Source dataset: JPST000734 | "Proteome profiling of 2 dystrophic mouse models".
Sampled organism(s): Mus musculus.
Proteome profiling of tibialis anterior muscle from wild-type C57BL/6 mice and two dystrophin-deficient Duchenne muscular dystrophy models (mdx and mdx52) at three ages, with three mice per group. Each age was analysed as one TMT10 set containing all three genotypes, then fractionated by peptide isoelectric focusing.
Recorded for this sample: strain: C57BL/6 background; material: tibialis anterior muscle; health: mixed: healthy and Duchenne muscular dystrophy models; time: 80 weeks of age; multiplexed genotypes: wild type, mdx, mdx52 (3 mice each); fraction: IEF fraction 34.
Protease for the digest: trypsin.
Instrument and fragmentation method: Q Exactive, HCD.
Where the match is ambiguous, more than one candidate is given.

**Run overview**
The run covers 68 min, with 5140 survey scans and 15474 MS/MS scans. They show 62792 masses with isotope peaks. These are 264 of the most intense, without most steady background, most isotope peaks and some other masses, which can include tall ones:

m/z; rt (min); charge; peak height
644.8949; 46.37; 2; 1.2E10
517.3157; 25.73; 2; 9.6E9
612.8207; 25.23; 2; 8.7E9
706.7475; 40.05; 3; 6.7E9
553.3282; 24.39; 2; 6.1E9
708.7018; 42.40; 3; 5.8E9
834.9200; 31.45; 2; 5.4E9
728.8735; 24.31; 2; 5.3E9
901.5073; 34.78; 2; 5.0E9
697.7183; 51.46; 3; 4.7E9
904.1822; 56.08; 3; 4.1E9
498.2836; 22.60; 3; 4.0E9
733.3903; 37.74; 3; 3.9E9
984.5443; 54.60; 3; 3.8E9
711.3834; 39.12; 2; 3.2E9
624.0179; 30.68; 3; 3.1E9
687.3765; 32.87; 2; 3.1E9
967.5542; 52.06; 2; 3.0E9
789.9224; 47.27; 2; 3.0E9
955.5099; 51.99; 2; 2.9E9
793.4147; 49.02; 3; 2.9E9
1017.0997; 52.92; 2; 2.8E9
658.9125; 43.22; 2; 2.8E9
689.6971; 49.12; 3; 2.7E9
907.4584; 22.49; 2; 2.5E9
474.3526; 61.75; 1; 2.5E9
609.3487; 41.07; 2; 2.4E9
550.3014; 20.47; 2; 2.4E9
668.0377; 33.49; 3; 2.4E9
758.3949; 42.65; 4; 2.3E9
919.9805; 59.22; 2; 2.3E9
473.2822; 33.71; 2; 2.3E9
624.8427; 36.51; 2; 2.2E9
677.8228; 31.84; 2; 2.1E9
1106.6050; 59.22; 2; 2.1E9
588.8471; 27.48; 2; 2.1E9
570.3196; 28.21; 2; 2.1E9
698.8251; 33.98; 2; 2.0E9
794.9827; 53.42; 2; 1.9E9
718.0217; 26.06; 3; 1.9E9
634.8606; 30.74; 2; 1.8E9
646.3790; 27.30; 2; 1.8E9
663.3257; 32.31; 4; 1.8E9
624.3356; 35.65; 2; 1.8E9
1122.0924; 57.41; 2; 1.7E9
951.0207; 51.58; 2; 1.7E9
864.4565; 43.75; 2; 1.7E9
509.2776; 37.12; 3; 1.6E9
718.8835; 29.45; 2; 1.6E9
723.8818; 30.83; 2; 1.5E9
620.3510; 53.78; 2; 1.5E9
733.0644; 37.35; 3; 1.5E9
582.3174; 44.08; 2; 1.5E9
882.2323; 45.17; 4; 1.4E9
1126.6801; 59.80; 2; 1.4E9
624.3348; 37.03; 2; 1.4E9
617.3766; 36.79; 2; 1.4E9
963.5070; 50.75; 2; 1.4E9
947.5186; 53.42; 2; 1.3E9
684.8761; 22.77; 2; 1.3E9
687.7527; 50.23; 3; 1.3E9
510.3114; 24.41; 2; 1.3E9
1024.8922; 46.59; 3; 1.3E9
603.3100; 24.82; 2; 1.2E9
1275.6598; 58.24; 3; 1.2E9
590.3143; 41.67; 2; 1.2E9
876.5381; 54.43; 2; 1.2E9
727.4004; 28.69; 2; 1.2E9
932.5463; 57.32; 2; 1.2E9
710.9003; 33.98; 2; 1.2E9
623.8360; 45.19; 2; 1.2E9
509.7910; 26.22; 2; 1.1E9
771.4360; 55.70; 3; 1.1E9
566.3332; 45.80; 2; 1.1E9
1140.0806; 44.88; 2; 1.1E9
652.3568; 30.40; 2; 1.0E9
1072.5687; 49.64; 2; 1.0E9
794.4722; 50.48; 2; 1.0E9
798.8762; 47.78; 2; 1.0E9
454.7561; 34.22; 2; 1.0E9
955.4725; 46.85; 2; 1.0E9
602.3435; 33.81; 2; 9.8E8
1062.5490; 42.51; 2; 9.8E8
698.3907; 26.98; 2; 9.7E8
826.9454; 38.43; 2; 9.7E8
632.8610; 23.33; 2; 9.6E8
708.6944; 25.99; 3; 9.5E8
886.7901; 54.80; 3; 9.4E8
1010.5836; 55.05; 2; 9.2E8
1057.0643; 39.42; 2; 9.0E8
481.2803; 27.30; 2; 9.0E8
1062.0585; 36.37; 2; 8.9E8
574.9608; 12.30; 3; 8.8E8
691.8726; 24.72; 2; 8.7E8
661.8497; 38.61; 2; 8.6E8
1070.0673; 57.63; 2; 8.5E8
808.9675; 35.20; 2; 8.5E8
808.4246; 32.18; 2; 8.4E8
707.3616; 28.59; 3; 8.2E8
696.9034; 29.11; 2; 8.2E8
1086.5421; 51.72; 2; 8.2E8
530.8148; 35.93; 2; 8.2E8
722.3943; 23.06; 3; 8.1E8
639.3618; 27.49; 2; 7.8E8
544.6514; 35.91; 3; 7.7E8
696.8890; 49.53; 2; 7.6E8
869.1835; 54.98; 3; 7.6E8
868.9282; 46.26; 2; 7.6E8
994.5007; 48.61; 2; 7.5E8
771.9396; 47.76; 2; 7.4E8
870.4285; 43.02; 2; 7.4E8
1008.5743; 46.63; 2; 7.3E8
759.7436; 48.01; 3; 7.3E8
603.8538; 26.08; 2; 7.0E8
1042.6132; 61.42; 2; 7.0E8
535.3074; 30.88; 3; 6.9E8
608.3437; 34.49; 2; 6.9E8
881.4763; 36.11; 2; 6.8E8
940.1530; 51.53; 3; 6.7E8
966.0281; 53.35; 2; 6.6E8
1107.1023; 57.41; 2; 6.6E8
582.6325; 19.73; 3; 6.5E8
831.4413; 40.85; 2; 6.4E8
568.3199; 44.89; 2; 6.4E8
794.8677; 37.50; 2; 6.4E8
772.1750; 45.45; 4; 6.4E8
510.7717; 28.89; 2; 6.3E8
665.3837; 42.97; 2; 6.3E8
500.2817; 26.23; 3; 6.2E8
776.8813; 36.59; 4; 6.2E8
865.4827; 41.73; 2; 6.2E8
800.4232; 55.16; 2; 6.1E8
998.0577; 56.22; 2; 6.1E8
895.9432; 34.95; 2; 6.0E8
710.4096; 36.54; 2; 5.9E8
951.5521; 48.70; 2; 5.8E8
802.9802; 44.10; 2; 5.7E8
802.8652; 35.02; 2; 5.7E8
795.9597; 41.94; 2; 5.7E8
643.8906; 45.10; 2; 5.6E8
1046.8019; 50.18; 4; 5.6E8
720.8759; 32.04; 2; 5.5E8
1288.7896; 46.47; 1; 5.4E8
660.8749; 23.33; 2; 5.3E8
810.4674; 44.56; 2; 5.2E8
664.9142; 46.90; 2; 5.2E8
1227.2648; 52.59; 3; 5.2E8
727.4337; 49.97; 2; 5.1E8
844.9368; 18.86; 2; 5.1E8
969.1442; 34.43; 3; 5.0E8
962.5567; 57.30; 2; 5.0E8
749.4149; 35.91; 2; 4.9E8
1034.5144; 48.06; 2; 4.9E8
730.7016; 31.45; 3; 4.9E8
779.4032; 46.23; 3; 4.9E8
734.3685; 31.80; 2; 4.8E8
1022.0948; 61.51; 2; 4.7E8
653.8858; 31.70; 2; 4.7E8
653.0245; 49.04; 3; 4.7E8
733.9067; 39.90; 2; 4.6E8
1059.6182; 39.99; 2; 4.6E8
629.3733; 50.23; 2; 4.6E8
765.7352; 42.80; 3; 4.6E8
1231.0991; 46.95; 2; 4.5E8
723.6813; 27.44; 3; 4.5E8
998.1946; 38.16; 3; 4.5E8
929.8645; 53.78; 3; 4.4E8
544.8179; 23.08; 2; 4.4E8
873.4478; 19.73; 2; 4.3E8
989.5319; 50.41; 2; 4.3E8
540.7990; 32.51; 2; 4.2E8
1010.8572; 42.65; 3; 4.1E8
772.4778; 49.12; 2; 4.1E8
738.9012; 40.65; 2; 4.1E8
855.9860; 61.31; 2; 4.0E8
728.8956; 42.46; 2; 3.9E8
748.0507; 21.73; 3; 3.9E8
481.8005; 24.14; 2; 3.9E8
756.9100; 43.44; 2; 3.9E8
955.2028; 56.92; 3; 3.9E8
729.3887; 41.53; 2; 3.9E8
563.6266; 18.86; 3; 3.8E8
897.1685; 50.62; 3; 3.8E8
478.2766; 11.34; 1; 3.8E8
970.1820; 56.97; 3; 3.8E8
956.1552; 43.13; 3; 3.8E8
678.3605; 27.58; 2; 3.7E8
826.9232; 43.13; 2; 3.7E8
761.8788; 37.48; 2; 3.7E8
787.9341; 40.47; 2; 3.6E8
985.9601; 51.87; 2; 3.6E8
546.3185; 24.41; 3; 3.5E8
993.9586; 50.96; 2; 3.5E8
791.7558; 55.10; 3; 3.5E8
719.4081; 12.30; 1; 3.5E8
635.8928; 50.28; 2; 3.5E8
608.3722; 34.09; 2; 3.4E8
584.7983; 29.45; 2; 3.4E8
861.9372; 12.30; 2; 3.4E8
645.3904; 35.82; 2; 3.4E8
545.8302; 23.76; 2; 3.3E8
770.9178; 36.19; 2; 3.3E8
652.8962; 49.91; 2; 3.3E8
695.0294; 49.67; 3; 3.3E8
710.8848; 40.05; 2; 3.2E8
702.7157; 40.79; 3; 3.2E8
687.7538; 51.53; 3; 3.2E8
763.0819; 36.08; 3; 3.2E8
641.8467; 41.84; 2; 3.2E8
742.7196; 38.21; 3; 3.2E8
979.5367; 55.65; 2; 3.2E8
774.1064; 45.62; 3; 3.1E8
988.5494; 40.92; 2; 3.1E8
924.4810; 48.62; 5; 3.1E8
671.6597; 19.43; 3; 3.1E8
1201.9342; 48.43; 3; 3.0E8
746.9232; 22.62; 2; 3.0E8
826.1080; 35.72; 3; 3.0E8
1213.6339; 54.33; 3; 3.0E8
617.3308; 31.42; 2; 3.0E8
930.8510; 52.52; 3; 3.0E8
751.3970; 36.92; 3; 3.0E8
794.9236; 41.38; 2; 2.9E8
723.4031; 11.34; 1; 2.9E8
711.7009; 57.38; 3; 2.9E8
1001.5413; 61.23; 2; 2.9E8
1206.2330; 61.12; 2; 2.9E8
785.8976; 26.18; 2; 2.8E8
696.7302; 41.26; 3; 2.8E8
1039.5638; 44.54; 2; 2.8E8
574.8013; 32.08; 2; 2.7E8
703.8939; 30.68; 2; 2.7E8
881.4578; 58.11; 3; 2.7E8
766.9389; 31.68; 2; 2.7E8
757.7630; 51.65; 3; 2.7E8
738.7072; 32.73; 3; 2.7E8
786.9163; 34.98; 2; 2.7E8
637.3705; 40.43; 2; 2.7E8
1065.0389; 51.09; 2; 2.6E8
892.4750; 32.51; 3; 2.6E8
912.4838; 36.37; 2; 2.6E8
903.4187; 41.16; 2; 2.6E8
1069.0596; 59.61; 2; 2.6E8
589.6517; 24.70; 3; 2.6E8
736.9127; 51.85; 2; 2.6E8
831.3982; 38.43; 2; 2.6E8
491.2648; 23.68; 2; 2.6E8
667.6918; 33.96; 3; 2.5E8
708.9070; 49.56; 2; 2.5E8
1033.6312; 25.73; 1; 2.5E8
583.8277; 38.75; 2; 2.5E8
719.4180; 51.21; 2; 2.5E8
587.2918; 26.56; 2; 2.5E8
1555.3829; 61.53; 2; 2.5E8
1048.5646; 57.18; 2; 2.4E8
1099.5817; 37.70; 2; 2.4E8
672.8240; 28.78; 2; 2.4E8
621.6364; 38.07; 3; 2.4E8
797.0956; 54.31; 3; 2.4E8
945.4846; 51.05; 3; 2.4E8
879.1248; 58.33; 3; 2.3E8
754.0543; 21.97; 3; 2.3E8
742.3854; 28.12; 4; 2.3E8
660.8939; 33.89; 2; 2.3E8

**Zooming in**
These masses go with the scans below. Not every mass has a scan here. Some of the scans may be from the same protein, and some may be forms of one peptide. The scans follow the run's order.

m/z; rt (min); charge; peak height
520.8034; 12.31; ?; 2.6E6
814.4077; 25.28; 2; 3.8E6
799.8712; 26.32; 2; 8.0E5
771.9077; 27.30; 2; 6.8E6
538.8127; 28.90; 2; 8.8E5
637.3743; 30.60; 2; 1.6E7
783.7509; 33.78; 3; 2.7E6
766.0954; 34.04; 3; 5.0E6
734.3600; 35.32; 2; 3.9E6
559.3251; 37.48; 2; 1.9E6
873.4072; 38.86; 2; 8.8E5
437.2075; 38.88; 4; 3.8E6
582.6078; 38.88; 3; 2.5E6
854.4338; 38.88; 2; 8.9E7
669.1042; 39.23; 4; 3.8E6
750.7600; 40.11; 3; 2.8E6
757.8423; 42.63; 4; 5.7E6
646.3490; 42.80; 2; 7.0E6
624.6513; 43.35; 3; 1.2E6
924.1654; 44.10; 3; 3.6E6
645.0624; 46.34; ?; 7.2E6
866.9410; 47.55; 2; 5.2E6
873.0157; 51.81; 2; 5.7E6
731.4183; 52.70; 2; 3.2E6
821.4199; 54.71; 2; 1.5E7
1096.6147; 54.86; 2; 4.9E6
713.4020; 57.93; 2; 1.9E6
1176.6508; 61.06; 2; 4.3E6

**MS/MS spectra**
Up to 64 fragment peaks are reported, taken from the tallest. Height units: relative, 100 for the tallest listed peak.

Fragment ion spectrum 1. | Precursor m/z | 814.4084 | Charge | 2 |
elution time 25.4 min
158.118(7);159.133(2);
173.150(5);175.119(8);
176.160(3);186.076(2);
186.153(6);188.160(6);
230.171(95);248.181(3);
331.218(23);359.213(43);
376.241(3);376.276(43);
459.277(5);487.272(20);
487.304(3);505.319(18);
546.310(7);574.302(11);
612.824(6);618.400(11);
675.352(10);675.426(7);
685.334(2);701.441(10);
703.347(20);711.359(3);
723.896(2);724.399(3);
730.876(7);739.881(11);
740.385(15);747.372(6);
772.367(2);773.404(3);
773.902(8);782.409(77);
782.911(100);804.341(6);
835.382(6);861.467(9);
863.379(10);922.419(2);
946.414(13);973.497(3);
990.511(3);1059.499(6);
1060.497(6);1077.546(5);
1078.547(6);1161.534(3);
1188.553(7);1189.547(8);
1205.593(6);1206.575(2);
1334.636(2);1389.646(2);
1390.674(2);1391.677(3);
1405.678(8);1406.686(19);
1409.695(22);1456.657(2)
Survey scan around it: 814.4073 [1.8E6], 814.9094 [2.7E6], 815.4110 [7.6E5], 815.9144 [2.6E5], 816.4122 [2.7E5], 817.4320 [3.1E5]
Possible sequences:
  (+229.16)-EQSEC(+57.02)M(+15.99)LEK(+229.16)	very high
Peak assignments: 230.17 is tag ion; 331.22 is a1; 359.21 is b1; 376.28 is y1; 459.28 is a2; 487.27 is b2; 487.30 is y2-H2O; 505.32 is y2; 546.31 is a3; 574.30 is b3; 618.40 is y3; 675.35 is a4; 685.33 is b4-H2O; 701.44 is y4-CH4SO; 703.35 is b4; 782.41 is prec-CH4SO^2; 782.91 is prec-CH4SO^2 iso1; 835.38 is a5; 861.47 is y5-CH4SO; 863.38 is b5; 946.41 is b6-CH4SO; 990.51 is y6-CH4SO; 1059.50 is b7-CH4SO; 1060.50 is b7-CH4SO iso1; 1077.55 is y7-CH4SO; 1078.55 is y7-CH4SO iso1

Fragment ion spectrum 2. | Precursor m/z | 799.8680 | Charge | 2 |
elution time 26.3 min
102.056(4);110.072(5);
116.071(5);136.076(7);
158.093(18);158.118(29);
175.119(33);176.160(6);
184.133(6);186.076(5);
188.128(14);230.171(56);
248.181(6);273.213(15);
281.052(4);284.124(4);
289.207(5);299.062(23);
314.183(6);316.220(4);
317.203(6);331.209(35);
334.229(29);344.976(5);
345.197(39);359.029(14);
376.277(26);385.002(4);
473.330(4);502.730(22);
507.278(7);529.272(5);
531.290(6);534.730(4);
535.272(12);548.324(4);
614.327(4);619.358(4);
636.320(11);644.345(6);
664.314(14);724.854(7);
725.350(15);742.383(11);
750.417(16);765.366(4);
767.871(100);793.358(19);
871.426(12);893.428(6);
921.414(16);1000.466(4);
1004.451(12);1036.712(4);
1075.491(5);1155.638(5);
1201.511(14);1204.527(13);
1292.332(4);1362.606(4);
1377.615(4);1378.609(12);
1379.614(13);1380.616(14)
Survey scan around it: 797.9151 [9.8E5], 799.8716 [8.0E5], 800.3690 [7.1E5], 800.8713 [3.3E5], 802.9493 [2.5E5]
Possible sequences:
  (+229.16)-SW(+31.99)EEQM(+15.99)AEVGR	high
Peak assignments: 102.06 is Imm-E; 158.09 is y1-NH3; 175.12 is y1; 230.17 is tag ion; 289.21 is a1; 314.18 is y3-NH3; 317.20 is b1; 331.21 is y3; 507.28 is a2; 531.29 is y5; 535.27 is b2; 614.33 is y6-CH4SO; 636.32 is a3; 664.31 is b3; 742.38 is y7-CH4SO; 765.37 is a4; 767.87 is prec-CH4SO^2; 793.36 is b4; 871.43 is y8-CH4SO; 921.41 is b5; 1000.47 is y9-CH4SO; 1004.45 is b6-CH4SO; 1075.49 is b7-CH4SO; 1204.53 is b8-CH4SO

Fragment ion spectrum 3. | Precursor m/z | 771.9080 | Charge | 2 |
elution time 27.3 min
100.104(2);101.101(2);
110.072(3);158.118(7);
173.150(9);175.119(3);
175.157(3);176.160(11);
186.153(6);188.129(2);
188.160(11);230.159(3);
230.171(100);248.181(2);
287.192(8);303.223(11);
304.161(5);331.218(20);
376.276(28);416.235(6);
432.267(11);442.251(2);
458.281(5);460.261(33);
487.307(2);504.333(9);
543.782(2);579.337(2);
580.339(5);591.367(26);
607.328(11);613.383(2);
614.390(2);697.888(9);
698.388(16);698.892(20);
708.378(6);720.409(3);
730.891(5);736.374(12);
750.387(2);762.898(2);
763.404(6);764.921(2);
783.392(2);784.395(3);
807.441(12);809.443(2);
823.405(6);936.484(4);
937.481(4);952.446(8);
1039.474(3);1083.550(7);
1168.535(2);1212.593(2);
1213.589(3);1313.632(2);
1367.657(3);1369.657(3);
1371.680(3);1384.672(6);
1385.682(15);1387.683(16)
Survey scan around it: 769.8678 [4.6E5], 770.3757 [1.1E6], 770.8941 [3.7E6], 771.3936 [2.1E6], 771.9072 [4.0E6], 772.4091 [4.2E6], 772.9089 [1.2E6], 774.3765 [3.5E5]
Possible sequences:
  (+229.16)-TEFESESQK(+229.16)	very high
Peak assignments: 230.17 is tag ion; 303.22 is a1; 331.22 is b1; 376.28 is y1; 432.27 is a2; 442.25 is b2-H2O; 460.26 is b2; 487.31 is y2-NH3; 504.33 is y2; 579.34 is a3; 591.37 is y3; 607.33 is b3; 708.38 is a4; 720.41 is y4; 736.37 is b4; 762.90 is prec-H2O^2; 807.44 is y5; 823.41 is b5; 936.48 is y6; 937.48 is y6 iso1; 952.45 is b6; 1039.47 is b7; 1083.55 is y7; 1212.59 is y8; 1213.59 is y8 iso1

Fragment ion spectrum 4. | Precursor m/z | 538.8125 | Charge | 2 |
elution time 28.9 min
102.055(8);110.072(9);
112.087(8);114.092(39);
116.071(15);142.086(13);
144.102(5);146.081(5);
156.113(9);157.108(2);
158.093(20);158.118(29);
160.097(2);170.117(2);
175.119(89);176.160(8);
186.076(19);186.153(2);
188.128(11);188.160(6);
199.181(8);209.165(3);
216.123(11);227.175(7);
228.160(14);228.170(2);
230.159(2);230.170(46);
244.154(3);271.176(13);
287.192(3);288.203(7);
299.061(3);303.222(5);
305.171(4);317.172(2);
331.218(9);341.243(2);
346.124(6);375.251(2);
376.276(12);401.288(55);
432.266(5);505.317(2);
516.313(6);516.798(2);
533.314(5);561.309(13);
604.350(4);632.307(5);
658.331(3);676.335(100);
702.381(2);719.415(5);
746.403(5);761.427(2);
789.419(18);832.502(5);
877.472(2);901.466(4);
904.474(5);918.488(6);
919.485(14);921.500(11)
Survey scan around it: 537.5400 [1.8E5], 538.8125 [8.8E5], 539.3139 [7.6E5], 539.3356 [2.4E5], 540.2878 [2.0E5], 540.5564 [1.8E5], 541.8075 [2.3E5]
Possible sequences:
  (+229.16)-TTEDIIR	very high
Peak assignments: 102.06 is Imm-E; 112.09 is Imm-R-NH3; 157.11 is y1-H2O; 158.09 is y1-NH3; 175.12 is y1; 199.18 is int II-CO; 227.18 is int II; 230.17 is tag ion; 271.18 is y2-NH3; 288.20 is y2; 303.22 is a1; 331.22 is b1; 346.12 is int TED; 401.29 is y3; 432.27 is b2; 516.31 is y4; 533.31 is a3; 561.31 is b3; 658.33 is b4-H2O; 676.34 is b4; 746.40 is y6; 761.43 is a5; 789.42 is b5

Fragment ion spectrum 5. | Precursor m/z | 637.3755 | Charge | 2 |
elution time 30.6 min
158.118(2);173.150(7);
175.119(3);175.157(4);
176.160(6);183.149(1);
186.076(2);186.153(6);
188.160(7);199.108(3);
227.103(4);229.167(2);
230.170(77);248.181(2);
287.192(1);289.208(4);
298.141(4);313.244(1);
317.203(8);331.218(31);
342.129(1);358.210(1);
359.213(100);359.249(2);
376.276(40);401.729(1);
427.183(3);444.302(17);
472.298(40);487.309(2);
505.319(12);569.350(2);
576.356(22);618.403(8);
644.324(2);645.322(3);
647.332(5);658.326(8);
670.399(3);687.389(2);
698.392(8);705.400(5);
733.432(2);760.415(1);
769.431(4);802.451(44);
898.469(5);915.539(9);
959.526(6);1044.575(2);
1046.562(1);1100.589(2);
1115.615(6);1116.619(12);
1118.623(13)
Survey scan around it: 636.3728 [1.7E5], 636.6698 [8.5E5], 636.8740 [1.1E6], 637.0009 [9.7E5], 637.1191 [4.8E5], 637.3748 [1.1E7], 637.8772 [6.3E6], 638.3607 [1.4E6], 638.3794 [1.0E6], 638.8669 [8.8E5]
Possible sequences:
  (+229.16)-ELPEAEK(+229.16)	very high
Peak assignments: 199.11 is int PE-CO; 227.10 is int PE; 230.17 is tag ion; 298.14 is int PEA; 331.22 is a1; 359.21 is b1; 359.25 is y1-NH3; 376.28 is y1; 401.73 is y5^2; 427.18 is int PEAE; 444.30 is a2; 472.30 is b2; 487.31 is y2-H2O; 505.32 is y2; 569.35 is b3; 576.36 is y3; 670.40 is a4; 687.39 is y4-H2O; 698.39 is b4; 705.40 is y4; 769.43 is b5; 802.45 is y5; 898.47 is b6; 915.54 is y6
Probably co-isolated: (+229.16)-SPEDLEK(+229.16), charge 2, m/z 638.37; its peaks: 618.40 is y3; 658.33 is b4; 733.43 is y4; 959.53 is y6

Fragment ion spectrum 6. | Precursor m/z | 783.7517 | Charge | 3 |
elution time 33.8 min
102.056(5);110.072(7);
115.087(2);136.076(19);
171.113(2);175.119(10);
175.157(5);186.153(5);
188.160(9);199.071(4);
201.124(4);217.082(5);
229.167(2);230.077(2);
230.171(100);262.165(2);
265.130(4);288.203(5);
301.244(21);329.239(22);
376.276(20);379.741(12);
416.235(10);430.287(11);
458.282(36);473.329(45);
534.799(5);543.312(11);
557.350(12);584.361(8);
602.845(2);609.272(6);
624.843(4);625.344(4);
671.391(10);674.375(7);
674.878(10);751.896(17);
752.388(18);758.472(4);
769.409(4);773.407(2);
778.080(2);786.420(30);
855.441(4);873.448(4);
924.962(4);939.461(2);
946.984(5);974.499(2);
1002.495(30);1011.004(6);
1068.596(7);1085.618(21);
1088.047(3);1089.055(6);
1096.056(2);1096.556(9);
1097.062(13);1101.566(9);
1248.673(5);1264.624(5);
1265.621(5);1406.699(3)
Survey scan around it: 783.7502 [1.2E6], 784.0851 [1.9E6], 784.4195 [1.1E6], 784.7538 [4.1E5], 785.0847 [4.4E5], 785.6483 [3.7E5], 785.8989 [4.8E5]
Possible sequences:
  (+229.16)-VEVNDSEVYPTEREPK(+229.16)	very high
Peak assignments: 102.06 is Imm-E; 136.08 is Imm-Y; 199.07 is int SE-H2O; 217.08 is int SE; 230.08 is int ND; 230.17 is tag ion; 301.24 is a1; 329.24 is b1; 376.28 is y1; 379.74 is y4^2; 430.29 is a2; 458.28 is b2; 473.33 is y2; 534.80 is y7-NH3^2; 543.31 is y7^2; 557.35 is b3; 584.36 is y3-H2O; 624.84 is y8^2; 625.34 is y8^2 iso1; 671.39 is b4; 674.38 is y9^2; 674.88 is y9^2 iso1; 758.47 is y4; 773.41 is y11-H2O^2; 778.08 is prec-NH3^3; 786.42 is b5; 855.44 is b6-H2O; 873.45 is b6; 974.50 is a7; 1002.50 is b7; 1011.00 is y15^2; 1068.60 is y7-NH3; 1085.62 is y7; 1101.57 is b8; 1248.67 is y8; 1264.62 is b9; 1265.62 is b9 iso1

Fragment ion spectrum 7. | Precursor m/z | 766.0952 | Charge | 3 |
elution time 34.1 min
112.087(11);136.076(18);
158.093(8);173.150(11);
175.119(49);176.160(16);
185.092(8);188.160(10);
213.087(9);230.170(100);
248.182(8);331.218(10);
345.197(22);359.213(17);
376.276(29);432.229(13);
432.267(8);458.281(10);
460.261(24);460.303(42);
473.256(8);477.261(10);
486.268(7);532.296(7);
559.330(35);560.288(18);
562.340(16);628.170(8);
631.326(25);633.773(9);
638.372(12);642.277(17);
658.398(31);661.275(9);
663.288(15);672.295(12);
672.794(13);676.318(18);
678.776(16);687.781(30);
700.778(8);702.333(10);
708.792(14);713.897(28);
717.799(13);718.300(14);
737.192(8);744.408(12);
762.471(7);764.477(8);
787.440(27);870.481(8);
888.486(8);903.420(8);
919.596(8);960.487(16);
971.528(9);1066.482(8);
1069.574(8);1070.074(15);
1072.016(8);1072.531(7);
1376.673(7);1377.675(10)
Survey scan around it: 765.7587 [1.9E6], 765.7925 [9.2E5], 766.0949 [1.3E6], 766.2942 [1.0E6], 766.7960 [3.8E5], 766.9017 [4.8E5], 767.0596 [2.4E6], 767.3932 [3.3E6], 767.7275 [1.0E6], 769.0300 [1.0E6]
Possible sequences:
  (+229.16)-DSQALSEVTTDK(+229.16)GEK(+229.16) with an M+1 precursor	very high
Peak assignments: 230.17 is tag ion; 345.20 is b1; 376.28 is y1; 432.23 is b2; 460.30 is y4^2; 532.30 is a3; 559.33 is y6-H2O^2; 560.29 is b3; 562.34 is y3; 631.33 is b4; 744.41 is b5; 919.60 is y4; 960.49 is b7; 1376.67 is b11; 1377.68 is b11 iso1

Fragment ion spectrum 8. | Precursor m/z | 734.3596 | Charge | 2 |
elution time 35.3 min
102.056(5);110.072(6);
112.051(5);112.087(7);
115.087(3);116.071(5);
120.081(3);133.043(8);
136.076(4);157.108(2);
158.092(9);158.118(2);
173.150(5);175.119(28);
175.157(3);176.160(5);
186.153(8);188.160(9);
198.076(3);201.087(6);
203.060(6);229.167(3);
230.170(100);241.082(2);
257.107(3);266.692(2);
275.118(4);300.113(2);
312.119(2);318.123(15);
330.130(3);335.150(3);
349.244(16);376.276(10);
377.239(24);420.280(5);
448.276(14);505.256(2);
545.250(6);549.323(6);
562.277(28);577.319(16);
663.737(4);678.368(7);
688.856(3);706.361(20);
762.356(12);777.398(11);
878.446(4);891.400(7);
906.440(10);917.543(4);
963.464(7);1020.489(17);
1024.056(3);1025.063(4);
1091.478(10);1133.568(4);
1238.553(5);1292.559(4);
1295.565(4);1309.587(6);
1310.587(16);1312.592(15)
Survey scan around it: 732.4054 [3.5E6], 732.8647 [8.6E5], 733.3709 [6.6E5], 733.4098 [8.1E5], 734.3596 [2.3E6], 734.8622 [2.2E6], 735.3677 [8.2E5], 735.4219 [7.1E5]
Possible sequences:
  (+229.16)-FAEEAEGGLC(+57.02)R	very high
Peak assignments: 102.06 is Imm-E; 112.09 is Imm-R-NH3; 120.08 is Imm-F; 133.04 is Imm-C(cam); 157.11 is y1-H2O; 158.09 is y1-NH3; 175.12 is y1; 201.09 is int AE; 230.17 is tag ion; 312.12 is int AEE-H2O; 318.12 is y2-NH3; 330.13 is int AEE; 335.15 is y2; 349.24 is a1; 377.24 is b1; 420.28 is a2; 448.28 is b2; 505.26 is y4; 545.25 is y5-NH3; 549.32 is a3; 562.28 is y5; 577.32 is b3; 678.37 is a4; 706.36 is b4; 762.36 is y7; 777.40 is b5; 878.45 is a6; 891.40 is y8; 906.44 is b6; 963.46 is b7; 1020.49 is b8; 1091.48 is y10; 1133.57 is b9

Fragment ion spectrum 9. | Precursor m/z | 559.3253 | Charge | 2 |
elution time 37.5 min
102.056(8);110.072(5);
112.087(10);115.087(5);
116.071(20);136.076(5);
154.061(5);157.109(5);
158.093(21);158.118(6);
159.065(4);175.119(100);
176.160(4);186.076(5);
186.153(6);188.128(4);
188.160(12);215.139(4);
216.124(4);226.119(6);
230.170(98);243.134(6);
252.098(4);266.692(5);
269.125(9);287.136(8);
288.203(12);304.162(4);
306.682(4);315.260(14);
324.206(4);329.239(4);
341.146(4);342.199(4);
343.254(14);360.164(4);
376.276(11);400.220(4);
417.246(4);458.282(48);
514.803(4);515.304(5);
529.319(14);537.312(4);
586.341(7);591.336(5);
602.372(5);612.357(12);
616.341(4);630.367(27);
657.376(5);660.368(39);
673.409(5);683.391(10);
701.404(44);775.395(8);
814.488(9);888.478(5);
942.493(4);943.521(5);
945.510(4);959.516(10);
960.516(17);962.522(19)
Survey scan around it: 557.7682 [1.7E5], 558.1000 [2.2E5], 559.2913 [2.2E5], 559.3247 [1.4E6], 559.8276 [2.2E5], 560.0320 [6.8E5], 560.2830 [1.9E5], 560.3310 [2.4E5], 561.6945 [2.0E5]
Possible sequences:
  (+229.16)-LDATALER	very high
Peak assignments: 102.06 is Imm-E; 112.09 is Imm-R-NH3; 157.11 is y1-H2O; 158.09 is y1-NH3; 175.12 is y1; 215.14 is int LE-CO; 230.17 is tag ion; 243.13 is int LE; 287.14 is y2-NH3; 304.16 is y2; 315.26 is a1; 343.25 is b1; 400.22 is y3-NH3; 417.25 is y3; 458.28 is b2; 529.32 is b3; 602.37 is a4; 612.36 is b4-H2O; 630.37 is b4; 660.37 is y6; 673.41 is a5; 683.39 is b5-H2O; 701.40 is b5; 775.40 is y7; 814.49 is b6

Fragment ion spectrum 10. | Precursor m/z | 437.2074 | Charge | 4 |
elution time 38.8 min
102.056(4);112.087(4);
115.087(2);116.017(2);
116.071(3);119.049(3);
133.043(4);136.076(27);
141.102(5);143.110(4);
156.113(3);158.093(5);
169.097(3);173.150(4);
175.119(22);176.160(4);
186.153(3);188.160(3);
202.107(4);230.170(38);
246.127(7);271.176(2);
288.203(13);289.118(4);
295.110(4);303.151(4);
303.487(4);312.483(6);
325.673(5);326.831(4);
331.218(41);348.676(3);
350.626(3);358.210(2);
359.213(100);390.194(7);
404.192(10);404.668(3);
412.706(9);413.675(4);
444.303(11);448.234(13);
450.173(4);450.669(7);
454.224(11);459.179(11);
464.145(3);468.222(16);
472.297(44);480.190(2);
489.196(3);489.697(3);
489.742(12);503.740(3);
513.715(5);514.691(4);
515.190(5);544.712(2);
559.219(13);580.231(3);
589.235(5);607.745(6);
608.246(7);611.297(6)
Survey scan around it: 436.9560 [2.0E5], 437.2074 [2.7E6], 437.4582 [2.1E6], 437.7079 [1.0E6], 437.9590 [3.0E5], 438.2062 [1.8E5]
Possible sequences:
  (+229.16)-ELPAEQAEYC(+57.02)IR, carrying a calcium ion in place of two protons (+37.947 Da) at an undetermined site	high
Peak assignments: 102.06 is Imm-E; 112.09 is Imm-R-NH3; 133.04 is Imm-C(cam); 136.08 is Imm-Y; 141.10 is int PA-CO; 158.09 is y1-NH3; 169.10 is int PA; 175.12 is y1; 230.17 is tag ion; 271.18 is y2-NH3; 288.20 is y2; 331.22 is a1; 359.21 is b1; 444.30 is a2; 448.23 is y3; 464.15 is int PAE(+37.95)Q; 472.30 is b2; 544.71 is y8-H2O^2; 580.23 is y9-H2O^2; 589.24 is y9^2; 611.30 is y4

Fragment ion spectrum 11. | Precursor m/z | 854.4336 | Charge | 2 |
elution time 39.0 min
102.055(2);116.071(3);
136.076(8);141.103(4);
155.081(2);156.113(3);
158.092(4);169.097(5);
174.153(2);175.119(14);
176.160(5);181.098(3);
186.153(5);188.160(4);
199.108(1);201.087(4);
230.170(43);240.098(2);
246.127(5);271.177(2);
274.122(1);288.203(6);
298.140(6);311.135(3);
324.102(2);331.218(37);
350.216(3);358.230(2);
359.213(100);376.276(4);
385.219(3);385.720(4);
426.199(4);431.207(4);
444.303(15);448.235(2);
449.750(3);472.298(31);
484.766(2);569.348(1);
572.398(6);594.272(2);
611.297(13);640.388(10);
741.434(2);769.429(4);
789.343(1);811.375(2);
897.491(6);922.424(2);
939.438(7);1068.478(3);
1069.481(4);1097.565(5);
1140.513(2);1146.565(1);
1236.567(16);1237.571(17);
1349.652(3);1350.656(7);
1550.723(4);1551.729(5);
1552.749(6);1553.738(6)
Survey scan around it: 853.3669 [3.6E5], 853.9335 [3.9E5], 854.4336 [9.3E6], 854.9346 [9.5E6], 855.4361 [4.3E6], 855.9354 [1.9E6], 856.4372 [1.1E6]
Relative to scan 10, the neutral mass is about 37.95 Da lighter. Shared peaks include scan 10's b1, b2, y1, y2, y3 and y4.
Possible sequences:
  (+229.16)-ELPAEQAEYC(+57.02)IR	very high
Peak assignments: 102.06 is Imm-E; 136.08 is Imm-Y; 141.10 is int PA-CO; 158.09 is y1-NH3; 169.10 is int PA; 175.12 is y1; 201.09 is int AE; 230.17 is tag ion; 246.13 is int C(+57.02)I-CO; 271.18 is y2-NH3; 274.12 is int C(+57.02)I; 288.20 is y2; 298.14 is int PAE; 324.10 is int YC(+57.02); 331.22 is a1; 359.21 is b1; 426.20 is int PAEQ; 431.21 is y3-NH3; 444.30 is a2; 448.24 is y3; 472.30 is b2; 569.35 is b3; 594.27 is y4-NH3; 611.30 is y4; 640.39 is b4; 741.43 is a5; 769.43 is b5; 811.38 is y6; 897.49 is b6; 939.44 is y7; 1068.48 is y8; 1069.48 is y8 iso1; 1097.57 is b8; 1236.57 is y10; 1237.57 is y10 iso1; 1349.65 is y11

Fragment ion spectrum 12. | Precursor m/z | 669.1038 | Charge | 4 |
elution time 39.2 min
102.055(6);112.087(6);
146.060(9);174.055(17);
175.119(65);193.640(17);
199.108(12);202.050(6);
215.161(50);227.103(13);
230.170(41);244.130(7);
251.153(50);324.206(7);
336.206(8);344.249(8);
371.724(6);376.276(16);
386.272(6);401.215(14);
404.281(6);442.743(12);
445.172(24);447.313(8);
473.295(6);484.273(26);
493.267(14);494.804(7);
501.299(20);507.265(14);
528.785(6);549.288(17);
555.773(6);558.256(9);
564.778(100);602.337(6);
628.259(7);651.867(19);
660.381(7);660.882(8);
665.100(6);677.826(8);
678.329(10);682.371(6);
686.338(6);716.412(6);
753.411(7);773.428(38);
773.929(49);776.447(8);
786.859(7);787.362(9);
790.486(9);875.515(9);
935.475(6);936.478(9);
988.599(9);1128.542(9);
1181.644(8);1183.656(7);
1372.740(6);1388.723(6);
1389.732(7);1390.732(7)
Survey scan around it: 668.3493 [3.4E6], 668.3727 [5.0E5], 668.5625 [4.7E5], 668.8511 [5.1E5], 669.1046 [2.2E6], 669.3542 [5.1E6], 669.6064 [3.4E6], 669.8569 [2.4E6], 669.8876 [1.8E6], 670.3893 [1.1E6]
Possible sequences:
  (+229.16)-RDPTANEDPEW(+31.99)ILVEK(+229.16)DR	high
Peak assignments: 102.06 is Imm-E; 112.09 is Imm-R-NH3; 175.12 is y1; 193.64 is b1^2; 199.11 is int PT; 227.10 is int PE; 230.17 is tag ion; 251.15 is b2^2; 324.21 is y3^2; 386.27 is b1; 442.74 is b6^2; 445.17 is int PEW(+31.99); 473.30 is int K(+229.16)D; 484.27 is b2-NH3; 494.80 is y6^2; 501.30 is b2; 507.27 is b7^2; 555.77 is b8-H2O^2; 558.26 is int PEW(+31.99)I; 564.78 is b8^2; 602.34 is int EK(+229.16)D; 628.26 is int PTANED; 651.87 is y8-NH3^2; 660.38 is y8^2; 660.88 is y8^2 iso1; 677.83 is b10^2; 678.33 is b10^2 iso1; 682.37 is b4-NH3; 753.41 is b5-NH3; 773.43 is y10^2; 773.93 is y10^2 iso1; 776.45 is y4; 786.86 is b11^2; 787.36 is b11^2 iso1; 875.52 is y5; 988.60 is y6; 1128.54 is b8

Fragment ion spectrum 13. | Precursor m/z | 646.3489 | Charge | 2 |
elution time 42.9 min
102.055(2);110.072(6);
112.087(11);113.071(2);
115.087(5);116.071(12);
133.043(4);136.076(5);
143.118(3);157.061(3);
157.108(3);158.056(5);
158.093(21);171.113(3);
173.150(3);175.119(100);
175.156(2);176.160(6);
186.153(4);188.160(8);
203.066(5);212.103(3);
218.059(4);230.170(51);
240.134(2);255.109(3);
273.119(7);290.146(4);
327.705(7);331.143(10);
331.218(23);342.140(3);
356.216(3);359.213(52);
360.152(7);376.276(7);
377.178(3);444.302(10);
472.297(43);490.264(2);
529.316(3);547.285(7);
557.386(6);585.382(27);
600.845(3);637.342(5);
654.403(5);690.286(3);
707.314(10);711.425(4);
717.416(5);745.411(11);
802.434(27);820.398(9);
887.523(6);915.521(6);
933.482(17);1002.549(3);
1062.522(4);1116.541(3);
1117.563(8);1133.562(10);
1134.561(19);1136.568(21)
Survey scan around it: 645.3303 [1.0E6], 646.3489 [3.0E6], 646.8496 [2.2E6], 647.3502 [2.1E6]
Possible sequences:
  (+229.16)-ELLC(+57.02)GLSDR	very high
Peak assignments: 102.06 is Imm-E; 112.09 is Imm-R-NH3; 133.04 is Imm-C(cam); 143.12 is int GL-CO; 157.11 is y1-H2O; 158.09 is y1-NH3; 171.11 is int GL; 175.12 is y1; 203.07 is int SD; 218.06 is int C(+57.02)G; 230.17 is tag ion; 273.12 is y2-NH3; 290.15 is y2; 331.14 is int LC(+57.02)G; 331.22 is a1; 359.21 is b1; 360.15 is y3-NH3; 377.18 is y3; 444.30 is a2; 472.30 is b2; 490.26 is y4; 547.29 is y5; 557.39 is a3; 585.38 is b3; 637.34 is prec-H2O^2; 690.29 is y6-NH3; 707.31 is y6; 717.42 is a4; 745.41 is b4; 802.43 is b5; 820.40 is y7; 887.52 is a6; 915.52 is b6; 933.48 is y8; 1002.55 is b7

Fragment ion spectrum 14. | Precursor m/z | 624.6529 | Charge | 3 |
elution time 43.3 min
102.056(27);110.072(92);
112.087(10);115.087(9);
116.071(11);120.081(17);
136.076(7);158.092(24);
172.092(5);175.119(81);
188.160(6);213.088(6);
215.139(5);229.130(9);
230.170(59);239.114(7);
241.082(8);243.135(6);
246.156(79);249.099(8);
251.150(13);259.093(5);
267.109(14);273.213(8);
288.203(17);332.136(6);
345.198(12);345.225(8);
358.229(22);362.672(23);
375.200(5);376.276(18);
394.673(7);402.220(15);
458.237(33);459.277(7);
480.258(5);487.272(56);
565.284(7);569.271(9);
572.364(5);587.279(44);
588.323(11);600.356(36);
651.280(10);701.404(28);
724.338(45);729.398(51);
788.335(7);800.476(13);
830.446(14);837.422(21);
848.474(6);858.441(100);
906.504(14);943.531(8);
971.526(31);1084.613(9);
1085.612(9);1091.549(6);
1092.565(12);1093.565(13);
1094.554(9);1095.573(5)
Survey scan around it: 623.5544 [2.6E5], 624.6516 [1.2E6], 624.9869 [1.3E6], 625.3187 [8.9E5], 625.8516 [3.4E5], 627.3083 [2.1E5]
Possible sequences:
  (+229.16)-QELEEILHEM(+15.99)EAR	very high
Peak assignments: 102.06 is Imm-E; 110.07 is Imm-H; 112.09 is Imm-R-NH3; 158.09 is y1-NH3; 175.12 is y1; 215.14 is int EL-CO; 229.13 is y2-NH3; 230.17 is tag ion; 239.11 is int HE-CO; 241.08 is int EE-H2O; 243.14 is int EL; 246.16 is y2; 249.10 is int HE-H2O; 251.15 is int LH; 259.09 is int EE; 267.11 is int HE; 358.23 is b1; 362.67 is y6-CH4SO^2; 375.20 is y3; 394.67 is y6^2; 458.24 is y4-CH4SO; 459.28 is a2; 487.27 is b2; 572.36 is a3; 587.28 is y5-CH4SO; 600.36 is b3; 651.28 is y5; 701.40 is a4; 724.34 is y6-CH4SO; 729.40 is b4; 788.34 is y6; 830.45 is a5; 837.42 is y7-CH4SO; 858.44 is b5; 943.53 is a6; 971.53 is b6; 1084.61 is b7; 1085.61 is b7 iso1

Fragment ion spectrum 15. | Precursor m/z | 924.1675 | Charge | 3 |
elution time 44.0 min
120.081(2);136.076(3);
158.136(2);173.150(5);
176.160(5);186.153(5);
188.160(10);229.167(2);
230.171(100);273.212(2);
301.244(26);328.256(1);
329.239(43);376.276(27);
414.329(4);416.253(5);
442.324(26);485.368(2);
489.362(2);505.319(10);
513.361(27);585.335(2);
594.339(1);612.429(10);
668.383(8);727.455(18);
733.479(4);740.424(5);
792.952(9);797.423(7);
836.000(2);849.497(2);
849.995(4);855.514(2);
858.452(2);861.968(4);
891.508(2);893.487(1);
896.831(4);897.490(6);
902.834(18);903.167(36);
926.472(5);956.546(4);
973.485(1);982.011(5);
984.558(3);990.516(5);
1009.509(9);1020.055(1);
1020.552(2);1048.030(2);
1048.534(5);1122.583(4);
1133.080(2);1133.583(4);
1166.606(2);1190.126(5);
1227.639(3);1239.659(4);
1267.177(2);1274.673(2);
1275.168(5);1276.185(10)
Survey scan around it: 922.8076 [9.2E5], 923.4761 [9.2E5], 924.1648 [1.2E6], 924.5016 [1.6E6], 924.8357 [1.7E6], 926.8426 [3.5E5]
Possible sequences:
  (+229.16)-VLAVN(+0.98)QENEK(+229.16)LM(+15.99)EEYEK(+229.16)	very high
Peak assignments: 136.08 is Imm-Y; 230.17 is tag ion; 301.24 is a1; 329.24 is b1; 376.28 is y1; 414.33 is a2; 442.32 is b2; 485.37 is a3; 505.32 is y2; 513.36 is b3; 612.43 is b4; 668.38 is y3; 727.46 is b5; 792.95 is b10^2; 797.42 is y4; 849.50 is b11^2; 850.00 is b11^2 iso1; 855.51 is b6; 902.83 is prec-CH4SO^3; 903.17 is prec-CH4SO^3 iso1; 926.47 is y5; 984.56 is b7; 1009.51 is y6-CH4SO; 1122.58 is y7-CH4SO; 1133.58 is b15^2; 1227.64 is b9

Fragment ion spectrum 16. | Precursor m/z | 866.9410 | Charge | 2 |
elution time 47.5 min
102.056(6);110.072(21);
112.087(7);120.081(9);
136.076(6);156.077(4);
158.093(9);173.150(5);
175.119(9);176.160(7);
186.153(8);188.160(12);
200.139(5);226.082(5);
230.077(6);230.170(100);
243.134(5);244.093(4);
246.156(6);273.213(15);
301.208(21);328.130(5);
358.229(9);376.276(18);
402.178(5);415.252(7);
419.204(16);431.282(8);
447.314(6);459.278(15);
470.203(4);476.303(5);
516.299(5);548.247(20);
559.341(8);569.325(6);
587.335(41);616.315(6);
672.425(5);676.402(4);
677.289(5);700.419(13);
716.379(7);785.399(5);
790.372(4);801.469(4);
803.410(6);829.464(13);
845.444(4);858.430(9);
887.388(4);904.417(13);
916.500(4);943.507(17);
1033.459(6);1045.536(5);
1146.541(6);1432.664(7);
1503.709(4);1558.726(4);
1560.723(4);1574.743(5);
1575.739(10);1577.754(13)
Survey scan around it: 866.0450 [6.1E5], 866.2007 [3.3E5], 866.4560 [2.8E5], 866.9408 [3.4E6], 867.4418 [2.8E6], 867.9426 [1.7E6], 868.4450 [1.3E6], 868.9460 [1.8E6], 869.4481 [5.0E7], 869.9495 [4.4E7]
Possible sequences:
  (+229.16)-AGTQIENIEED(-18.01)FR	high
Peak assignments: 102.06 is Imm-E; 112.09 is Imm-R-NH3; 120.08 is Imm-F; 158.09 is y1-NH3; 175.12 is y1; 226.08 is int EN-H2O; 230.17 is tag ion; 243.13 is int IE; 244.09 is int EN; 273.21 is a1; 301.21 is b1; 358.23 is b2; 402.18 is y3-NH3; 419.20 is y3; 431.28 is a3; 459.28 is b3; 548.25 is y4; 559.34 is a4; 569.33 is b4-H2O; 587.34 is b4; 672.43 is a5; 677.29 is y5; 700.42 is b5; 790.37 is y6; 801.47 is a6; 829.46 is b6; 858.43 is prec-NH3^2; 887.39 is y7-NH3; 904.42 is y7; 943.51 is b7; 1033.46 is y8; 1146.54 is y9; 1432.66 is y12

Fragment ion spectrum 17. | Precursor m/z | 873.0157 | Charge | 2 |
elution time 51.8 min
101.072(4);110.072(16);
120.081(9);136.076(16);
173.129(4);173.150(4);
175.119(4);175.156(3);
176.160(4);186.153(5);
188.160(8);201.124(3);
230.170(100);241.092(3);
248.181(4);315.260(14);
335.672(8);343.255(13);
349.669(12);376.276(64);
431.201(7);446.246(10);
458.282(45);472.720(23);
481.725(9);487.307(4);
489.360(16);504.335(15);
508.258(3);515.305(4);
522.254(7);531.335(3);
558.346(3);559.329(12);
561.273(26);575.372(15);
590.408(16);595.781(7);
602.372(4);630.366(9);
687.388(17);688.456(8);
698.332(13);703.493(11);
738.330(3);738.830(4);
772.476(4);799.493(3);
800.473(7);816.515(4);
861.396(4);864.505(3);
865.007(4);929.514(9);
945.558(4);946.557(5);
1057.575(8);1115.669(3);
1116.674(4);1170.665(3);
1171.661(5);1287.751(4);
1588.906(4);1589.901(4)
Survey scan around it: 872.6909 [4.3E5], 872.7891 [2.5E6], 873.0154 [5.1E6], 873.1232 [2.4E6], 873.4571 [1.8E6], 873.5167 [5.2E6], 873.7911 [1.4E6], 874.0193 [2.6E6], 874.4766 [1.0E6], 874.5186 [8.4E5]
Possible sequences:
  (+229.16)-LDTAGLEQLAQK(+229.16)	very high
Peak assignments: 101.07 is Imm-Q; 230.17 is tag ion; 315.26 is a1; 343.26 is b1; 376.28 is y1; 458.28 is b2; 487.31 is y2-NH3; 504.34 is y2; 531.34 is a3; 559.33 is b3; 575.37 is y3; 602.37 is a4; 630.37 is b4; 687.39 is b5; 688.46 is y4; 772.48 is a6; 799.49 is y5-NH3; 800.47 is b6; 816.52 is y5; 864.51 is prec-NH3^2; 865.01 is prec-NH3^2 iso1; 929.51 is b7; 945.56 is y6; 1057.58 is b8; 1115.67 is y8; 1116.67 is y8 iso1; 1170.67 is b9; 1287.75 is y10

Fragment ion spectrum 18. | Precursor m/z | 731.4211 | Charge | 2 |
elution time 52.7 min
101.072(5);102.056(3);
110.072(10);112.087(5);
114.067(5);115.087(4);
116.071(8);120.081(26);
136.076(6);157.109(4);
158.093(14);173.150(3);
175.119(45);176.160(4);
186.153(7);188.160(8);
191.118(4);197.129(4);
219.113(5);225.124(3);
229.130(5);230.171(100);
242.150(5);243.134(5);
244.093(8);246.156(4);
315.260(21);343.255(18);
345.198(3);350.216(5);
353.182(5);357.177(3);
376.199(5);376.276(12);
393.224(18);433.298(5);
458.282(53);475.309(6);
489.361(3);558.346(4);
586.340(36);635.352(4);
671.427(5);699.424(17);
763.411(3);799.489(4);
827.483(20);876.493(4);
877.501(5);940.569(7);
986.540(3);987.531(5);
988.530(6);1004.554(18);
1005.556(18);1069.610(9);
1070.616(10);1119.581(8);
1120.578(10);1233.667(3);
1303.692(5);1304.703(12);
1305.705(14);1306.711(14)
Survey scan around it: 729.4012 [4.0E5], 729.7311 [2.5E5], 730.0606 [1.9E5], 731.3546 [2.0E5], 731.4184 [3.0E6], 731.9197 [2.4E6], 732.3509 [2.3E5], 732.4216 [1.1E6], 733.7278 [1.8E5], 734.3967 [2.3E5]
Possible sequences:
  (+229.16)-IDQLQLEFAR	very high
Peak assignments: 101.07 is Imm-Q; 102.06 is Imm-E; 112.09 is Imm-R-NH3; 120.08 is Imm-F; 157.11 is y1-H2O; 158.09 is y1-NH3; 175.12 is y1; 191.12 is int FA-CO; 219.11 is int FA; 225.12 is int LE-H2O; 229.13 is y2-NH3; 230.17 is tag ion; 242.15 is int QL; 243.13 is int LE; 244.09 is int DQ; 246.16 is y2; 315.26 is a1; 343.26 is b1; 357.18 is int DQL; 376.20 is y3-NH3; 393.22 is y3; 458.28 is b2; 558.35 is a3; 586.34 is b3; 635.35 is y5; 671.43 is a4; 699.42 is b4; 763.41 is y6; 799.49 is a5; 827.48 is b5; 876.49 is y7; 940.57 is b6; 986.54 is y8-H2O; 987.53 is y8-NH3; 988.53 is y8-NH3 iso1; 1004.55 is y8; 1005.56 is y8 iso1; 1069.61 is b7; 1070.62 is b7 iso1; 1119.58 is y9; 1120.58 is y9 iso1

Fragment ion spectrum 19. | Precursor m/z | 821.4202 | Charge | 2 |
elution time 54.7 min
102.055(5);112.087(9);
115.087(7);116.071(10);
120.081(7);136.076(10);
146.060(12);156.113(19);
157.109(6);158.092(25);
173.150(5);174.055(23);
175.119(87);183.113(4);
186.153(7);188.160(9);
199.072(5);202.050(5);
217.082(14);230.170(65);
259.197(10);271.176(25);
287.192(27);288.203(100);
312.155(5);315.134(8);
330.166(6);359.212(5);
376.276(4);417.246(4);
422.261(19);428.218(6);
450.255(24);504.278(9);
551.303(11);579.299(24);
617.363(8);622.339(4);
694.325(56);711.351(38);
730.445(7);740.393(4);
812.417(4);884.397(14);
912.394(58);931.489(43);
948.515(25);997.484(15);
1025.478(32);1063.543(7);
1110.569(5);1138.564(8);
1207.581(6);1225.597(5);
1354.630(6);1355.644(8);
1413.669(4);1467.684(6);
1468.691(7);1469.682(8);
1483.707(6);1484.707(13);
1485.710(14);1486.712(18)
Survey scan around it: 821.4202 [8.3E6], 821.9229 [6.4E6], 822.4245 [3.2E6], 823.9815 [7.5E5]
Possible sequences:
  (+229.16)-GYEDW(+31.99)LLSEIR	high
Peak assignments: 102.06 is Imm-E; 112.09 is Imm-R-NH3; 136.08 is Imm-Y; 157.11 is y1-H2O; 158.09 is y1-NH3; 175.12 is y1; 199.07 is int SE-H2O; 217.08 is int SE; 230.17 is tag ion; 259.20 is a1; 271.18 is y2-NH3; 287.19 is b1; 288.20 is y2; 312.16 is int LSE-H2O; 330.17 is int LSE; 417.25 is y3; 422.26 is a2; 450.26 is b2; 504.28 is y4; 551.30 is a3; 579.30 is b3; 617.36 is y5; 694.33 is b4; 730.45 is y6; 812.42 is prec-H2O^2; 884.40 is a5; 912.39 is b5; 931.49 is y7-NH3; 948.52 is y7; 997.48 is a6; 1025.48 is b6; 1063.54 is y8; 1110.57 is a7; 1138.56 is b7; 1207.58 is b8-H2O; 1225.60 is b8; 1354.63 is b9; 1355.64 is y10

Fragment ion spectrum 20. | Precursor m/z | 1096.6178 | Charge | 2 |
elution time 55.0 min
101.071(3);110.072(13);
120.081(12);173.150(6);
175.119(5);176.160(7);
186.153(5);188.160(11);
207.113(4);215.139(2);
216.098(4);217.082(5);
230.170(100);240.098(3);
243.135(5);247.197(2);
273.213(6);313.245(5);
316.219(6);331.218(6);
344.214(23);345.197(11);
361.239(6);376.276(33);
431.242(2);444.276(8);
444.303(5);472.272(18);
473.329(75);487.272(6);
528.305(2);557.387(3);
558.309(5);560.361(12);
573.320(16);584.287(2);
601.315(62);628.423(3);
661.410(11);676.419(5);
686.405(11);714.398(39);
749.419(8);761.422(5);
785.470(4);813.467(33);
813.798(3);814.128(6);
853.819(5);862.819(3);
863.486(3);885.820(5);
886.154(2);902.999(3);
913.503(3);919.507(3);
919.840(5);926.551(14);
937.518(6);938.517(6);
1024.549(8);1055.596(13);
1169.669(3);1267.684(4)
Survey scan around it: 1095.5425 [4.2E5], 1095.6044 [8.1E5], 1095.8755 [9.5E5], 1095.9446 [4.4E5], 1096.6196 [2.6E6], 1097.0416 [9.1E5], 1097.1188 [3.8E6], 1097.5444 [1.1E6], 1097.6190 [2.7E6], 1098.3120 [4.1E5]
Possible sequences:
  (+229.16)-NQEIVIEISFETSPK(+229.16)	very high
Peak assignments: 101.07 is Imm-Q; 120.08 is Imm-F; 215.14 is int EI-CO; 230.17 is tag ion; 243.14 is int EI; 316.22 is a1; 344.21 is b1; 376.28 is y1; 444.28 is a2; 472.27 is b2; 473.33 is y2; 560.36 is y3; 573.32 is a3; 584.29 is b3-NH3; 601.32 is b3; 661.41 is y4; 686.41 is a4; 714.40 is b4; 785.47 is a5; 813.47 is b5; 919.51 is y6-H2O; 926.55 is b6; 937.52 is y6; 938.52 is y6 iso1; 1024.55 is y7; 1055.60 is b7

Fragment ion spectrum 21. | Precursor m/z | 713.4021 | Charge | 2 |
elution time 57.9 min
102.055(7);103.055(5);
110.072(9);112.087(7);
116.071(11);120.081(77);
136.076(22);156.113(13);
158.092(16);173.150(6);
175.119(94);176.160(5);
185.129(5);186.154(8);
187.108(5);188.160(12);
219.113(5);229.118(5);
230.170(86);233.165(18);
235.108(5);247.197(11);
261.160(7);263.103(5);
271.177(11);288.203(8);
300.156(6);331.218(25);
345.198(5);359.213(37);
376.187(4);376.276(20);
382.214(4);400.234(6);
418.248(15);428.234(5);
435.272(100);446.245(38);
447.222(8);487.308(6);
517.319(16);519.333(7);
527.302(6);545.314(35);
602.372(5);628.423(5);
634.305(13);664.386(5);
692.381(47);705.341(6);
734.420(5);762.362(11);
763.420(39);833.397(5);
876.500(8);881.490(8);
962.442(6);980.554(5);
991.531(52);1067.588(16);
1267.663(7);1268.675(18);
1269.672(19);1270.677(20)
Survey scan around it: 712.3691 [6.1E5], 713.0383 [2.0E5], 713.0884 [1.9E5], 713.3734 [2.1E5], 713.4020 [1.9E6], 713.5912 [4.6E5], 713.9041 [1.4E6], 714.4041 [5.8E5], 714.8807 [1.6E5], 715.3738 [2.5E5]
Possible sequences:
  (+229.16)-ESVFALDFLR	very high
Peak assignments: 102.06 is Imm-E; 112.09 is Imm-R-NH3; 120.08 is Imm-F; 158.09 is y1-NH3; 175.12 is y1; 185.13 is int AL; 187.11 is int SV; 219.11 is int FA; 229.12 is int LD; 230.17 is tag ion; 233.17 is int FL-CO; 235.11 is int DF-CO; 261.16 is int FL; 263.10 is int DF; 271.18 is y2-NH3; 288.20 is y2; 300.16 is int ALD; 331.22 is a1; 359.21 is b1; 376.19 is int LDF; 418.25 is a2; 428.23 is b2-H2O; 435.27 is y3; 446.25 is b2; 447.22 is int FALD; 517.32 is a3; 527.30 is b3-H2O; 545.31 is b3; 664.39 is a4; 692.38 is b4; 734.42 is y6; 763.42 is b5; 876.50 is b6; 881.49 is y7; 980.55 is y8; 991.53 is b7; 1067.59 is y9

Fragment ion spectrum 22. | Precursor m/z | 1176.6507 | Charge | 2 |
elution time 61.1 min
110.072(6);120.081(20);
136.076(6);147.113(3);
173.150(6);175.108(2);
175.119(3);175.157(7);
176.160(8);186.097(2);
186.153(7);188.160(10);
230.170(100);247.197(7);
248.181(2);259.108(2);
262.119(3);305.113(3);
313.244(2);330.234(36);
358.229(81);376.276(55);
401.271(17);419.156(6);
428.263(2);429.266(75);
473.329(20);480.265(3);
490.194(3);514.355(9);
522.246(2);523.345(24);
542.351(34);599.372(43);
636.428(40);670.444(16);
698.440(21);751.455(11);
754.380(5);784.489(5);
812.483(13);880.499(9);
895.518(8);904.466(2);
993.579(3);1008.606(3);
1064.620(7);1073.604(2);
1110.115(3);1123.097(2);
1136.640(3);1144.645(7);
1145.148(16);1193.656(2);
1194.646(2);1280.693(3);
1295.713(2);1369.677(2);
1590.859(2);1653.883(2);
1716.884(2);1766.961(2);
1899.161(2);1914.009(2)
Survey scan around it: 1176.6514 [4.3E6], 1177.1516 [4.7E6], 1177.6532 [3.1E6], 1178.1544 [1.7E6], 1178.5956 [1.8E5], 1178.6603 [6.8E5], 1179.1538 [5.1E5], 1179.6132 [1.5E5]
Possible sequences:
  (+229.16)-QALGVNM(+15.99)LSEALEDLFK(+229.16)	very high
Peak assignments: 120.08 is Imm-F; 230.17 is tag ion; 330.23 is a1; 358.23 is b1; 376.28 is y1; 401.27 is a2; 429.27 is b2; 514.36 is a3; 523.35 is y2; 542.35 is b3; 599.37 is b4; 636.43 is y3; 670.44 is a5; 698.44 is b5; 751.46 is y4; 784.49 is a6; 812.48 is b6; 880.50 is y5; 895.52 is b7-CH4SO; 993.58 is y6; 1008.61 is b8-CH4SO; 1064.62 is y7; 1144.65 is prec-CH4SO^2; 1145.15 is prec-CH4SO^2 iso1; 1193.66 is y8; 1280.69 is y9; 1295.71 is b11-CH4SO; 1590.86 is y12-CH4SO

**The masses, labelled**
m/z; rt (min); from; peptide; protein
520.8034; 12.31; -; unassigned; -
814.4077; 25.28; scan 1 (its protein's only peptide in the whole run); (+229.16)-EQSEC(+57.02)M(+15.99)LEK(+229.16); Hspa12b (rests on one peptide)
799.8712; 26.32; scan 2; (+229.16)-SW(+31.99)EEQM(+15.99)AEVGR; Tfam
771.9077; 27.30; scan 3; (+229.16)-TEFESESQK(+229.16); Mia2
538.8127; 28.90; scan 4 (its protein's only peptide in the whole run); (+229.16)-TTEDIIR; Palmd (rests on one peptide)
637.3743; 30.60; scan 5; (+229.16)-ELPEAEK(+229.16); Tfam
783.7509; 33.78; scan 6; (+229.16)-VEVNDSEVYPTEREPK(+229.16); Arhgef11
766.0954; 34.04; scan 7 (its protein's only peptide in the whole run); (+229.16)-DSQALSEVTTDK(+229.16)GEK(+229.16) with an M+1 precursor; Pcnt (rests on one peptide)
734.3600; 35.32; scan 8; (+229.16)-FAEEAEGGLC(+57.02)R; Speg
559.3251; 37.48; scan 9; (+229.16)-LDATALER; Arhgef11
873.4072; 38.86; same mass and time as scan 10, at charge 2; (+229.16)-ELPAEQAEYC(+57.02)IR with a calcium ion in place of two protons (+37.947 Da) (unlocalised); Actn3
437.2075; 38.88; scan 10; (+229.16)-ELPAEQAEYC(+57.02)IR with a calcium ion in place of two protons (+37.947 Da) (unlocalised); Actn3
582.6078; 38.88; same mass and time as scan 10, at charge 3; (+229.16)-ELPAEQAEYC(+57.02)IR + a calcium ion in place of two protons (+37.947 Da) (site open); Actn3
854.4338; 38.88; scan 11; (+229.16)-ELPAEQAEYC(+57.02)IR; Actn3
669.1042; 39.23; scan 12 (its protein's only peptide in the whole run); (+229.16)-RDPTANEDPEW(+31.99)ILVEK(+229.16)DR; Rcn2 (rests on one peptide)
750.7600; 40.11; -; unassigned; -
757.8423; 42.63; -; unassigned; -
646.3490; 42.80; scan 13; (+229.16)-ELLC(+57.02)GLSDR; Speg
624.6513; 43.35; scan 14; (+229.16)-QELEEILHEM(+15.99)EAR; Myh11
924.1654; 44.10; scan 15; (+229.16)-VLAVN(+0.98)QENEK(+229.16)LM(+15.99)EEYEK(+229.16); Actn3
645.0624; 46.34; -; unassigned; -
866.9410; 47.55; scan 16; (+229.16)-AGTQIENIEED(-18.01)FR; Actn3 (or a close relative)
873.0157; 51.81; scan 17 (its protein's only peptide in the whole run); (+229.16)-LDTAGLEQLAQK(+229.16); Aars2 (rests on one peptide)
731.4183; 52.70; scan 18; (+229.16)-IDQLQLEFAR; Actn3
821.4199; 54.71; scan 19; (+229.16)-GYEDW(+31.99)LLSEIR; Actn3
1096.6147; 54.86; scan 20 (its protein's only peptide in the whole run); (+229.16)-NQEIVIEISFETSPK(+229.16); Lta4h (rests on one peptide)
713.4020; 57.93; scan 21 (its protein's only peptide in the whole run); (+229.16)-ESVFALDFLR; Surf6 (rests on one peptide)
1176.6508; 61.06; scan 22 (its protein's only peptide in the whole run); (+229.16)-QALGVNM(+15.99)LSEALEDLFK(+229.16); C2cd2 (rests on one peptide)

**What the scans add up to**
- Scans 2 and 5: 2 peptides of Transcription factor A, mitochondrial (Tfam, P40630). These scans cover residues 89-95 and 216-226 of its 243 residues.
- Scans 6 and 9: 2 peptides of Rho guanine nucleotide exchange factor 11 (Arhgef11, Q68FM7). These scans cover residues 970-977 and 1142-1157 of its 1552 residues.
- Scans 8 and 13: 2 peptides of Striated muscle-specific serine/threonine-protein kinase (Speg, Q62407). These scans cover residues 921-931 and 3041-3049 of its 3262 residues.
- Scans 10, 11, 15, 16, 18 and 19: 5 peptides of Alpha-actinin-3 (Actn3, O88990). These scans cover residues 61-73, 278-294, 390-400, 520-529 and 859-870 of its 900 residues. 1 of the peptides could also come from a close relative.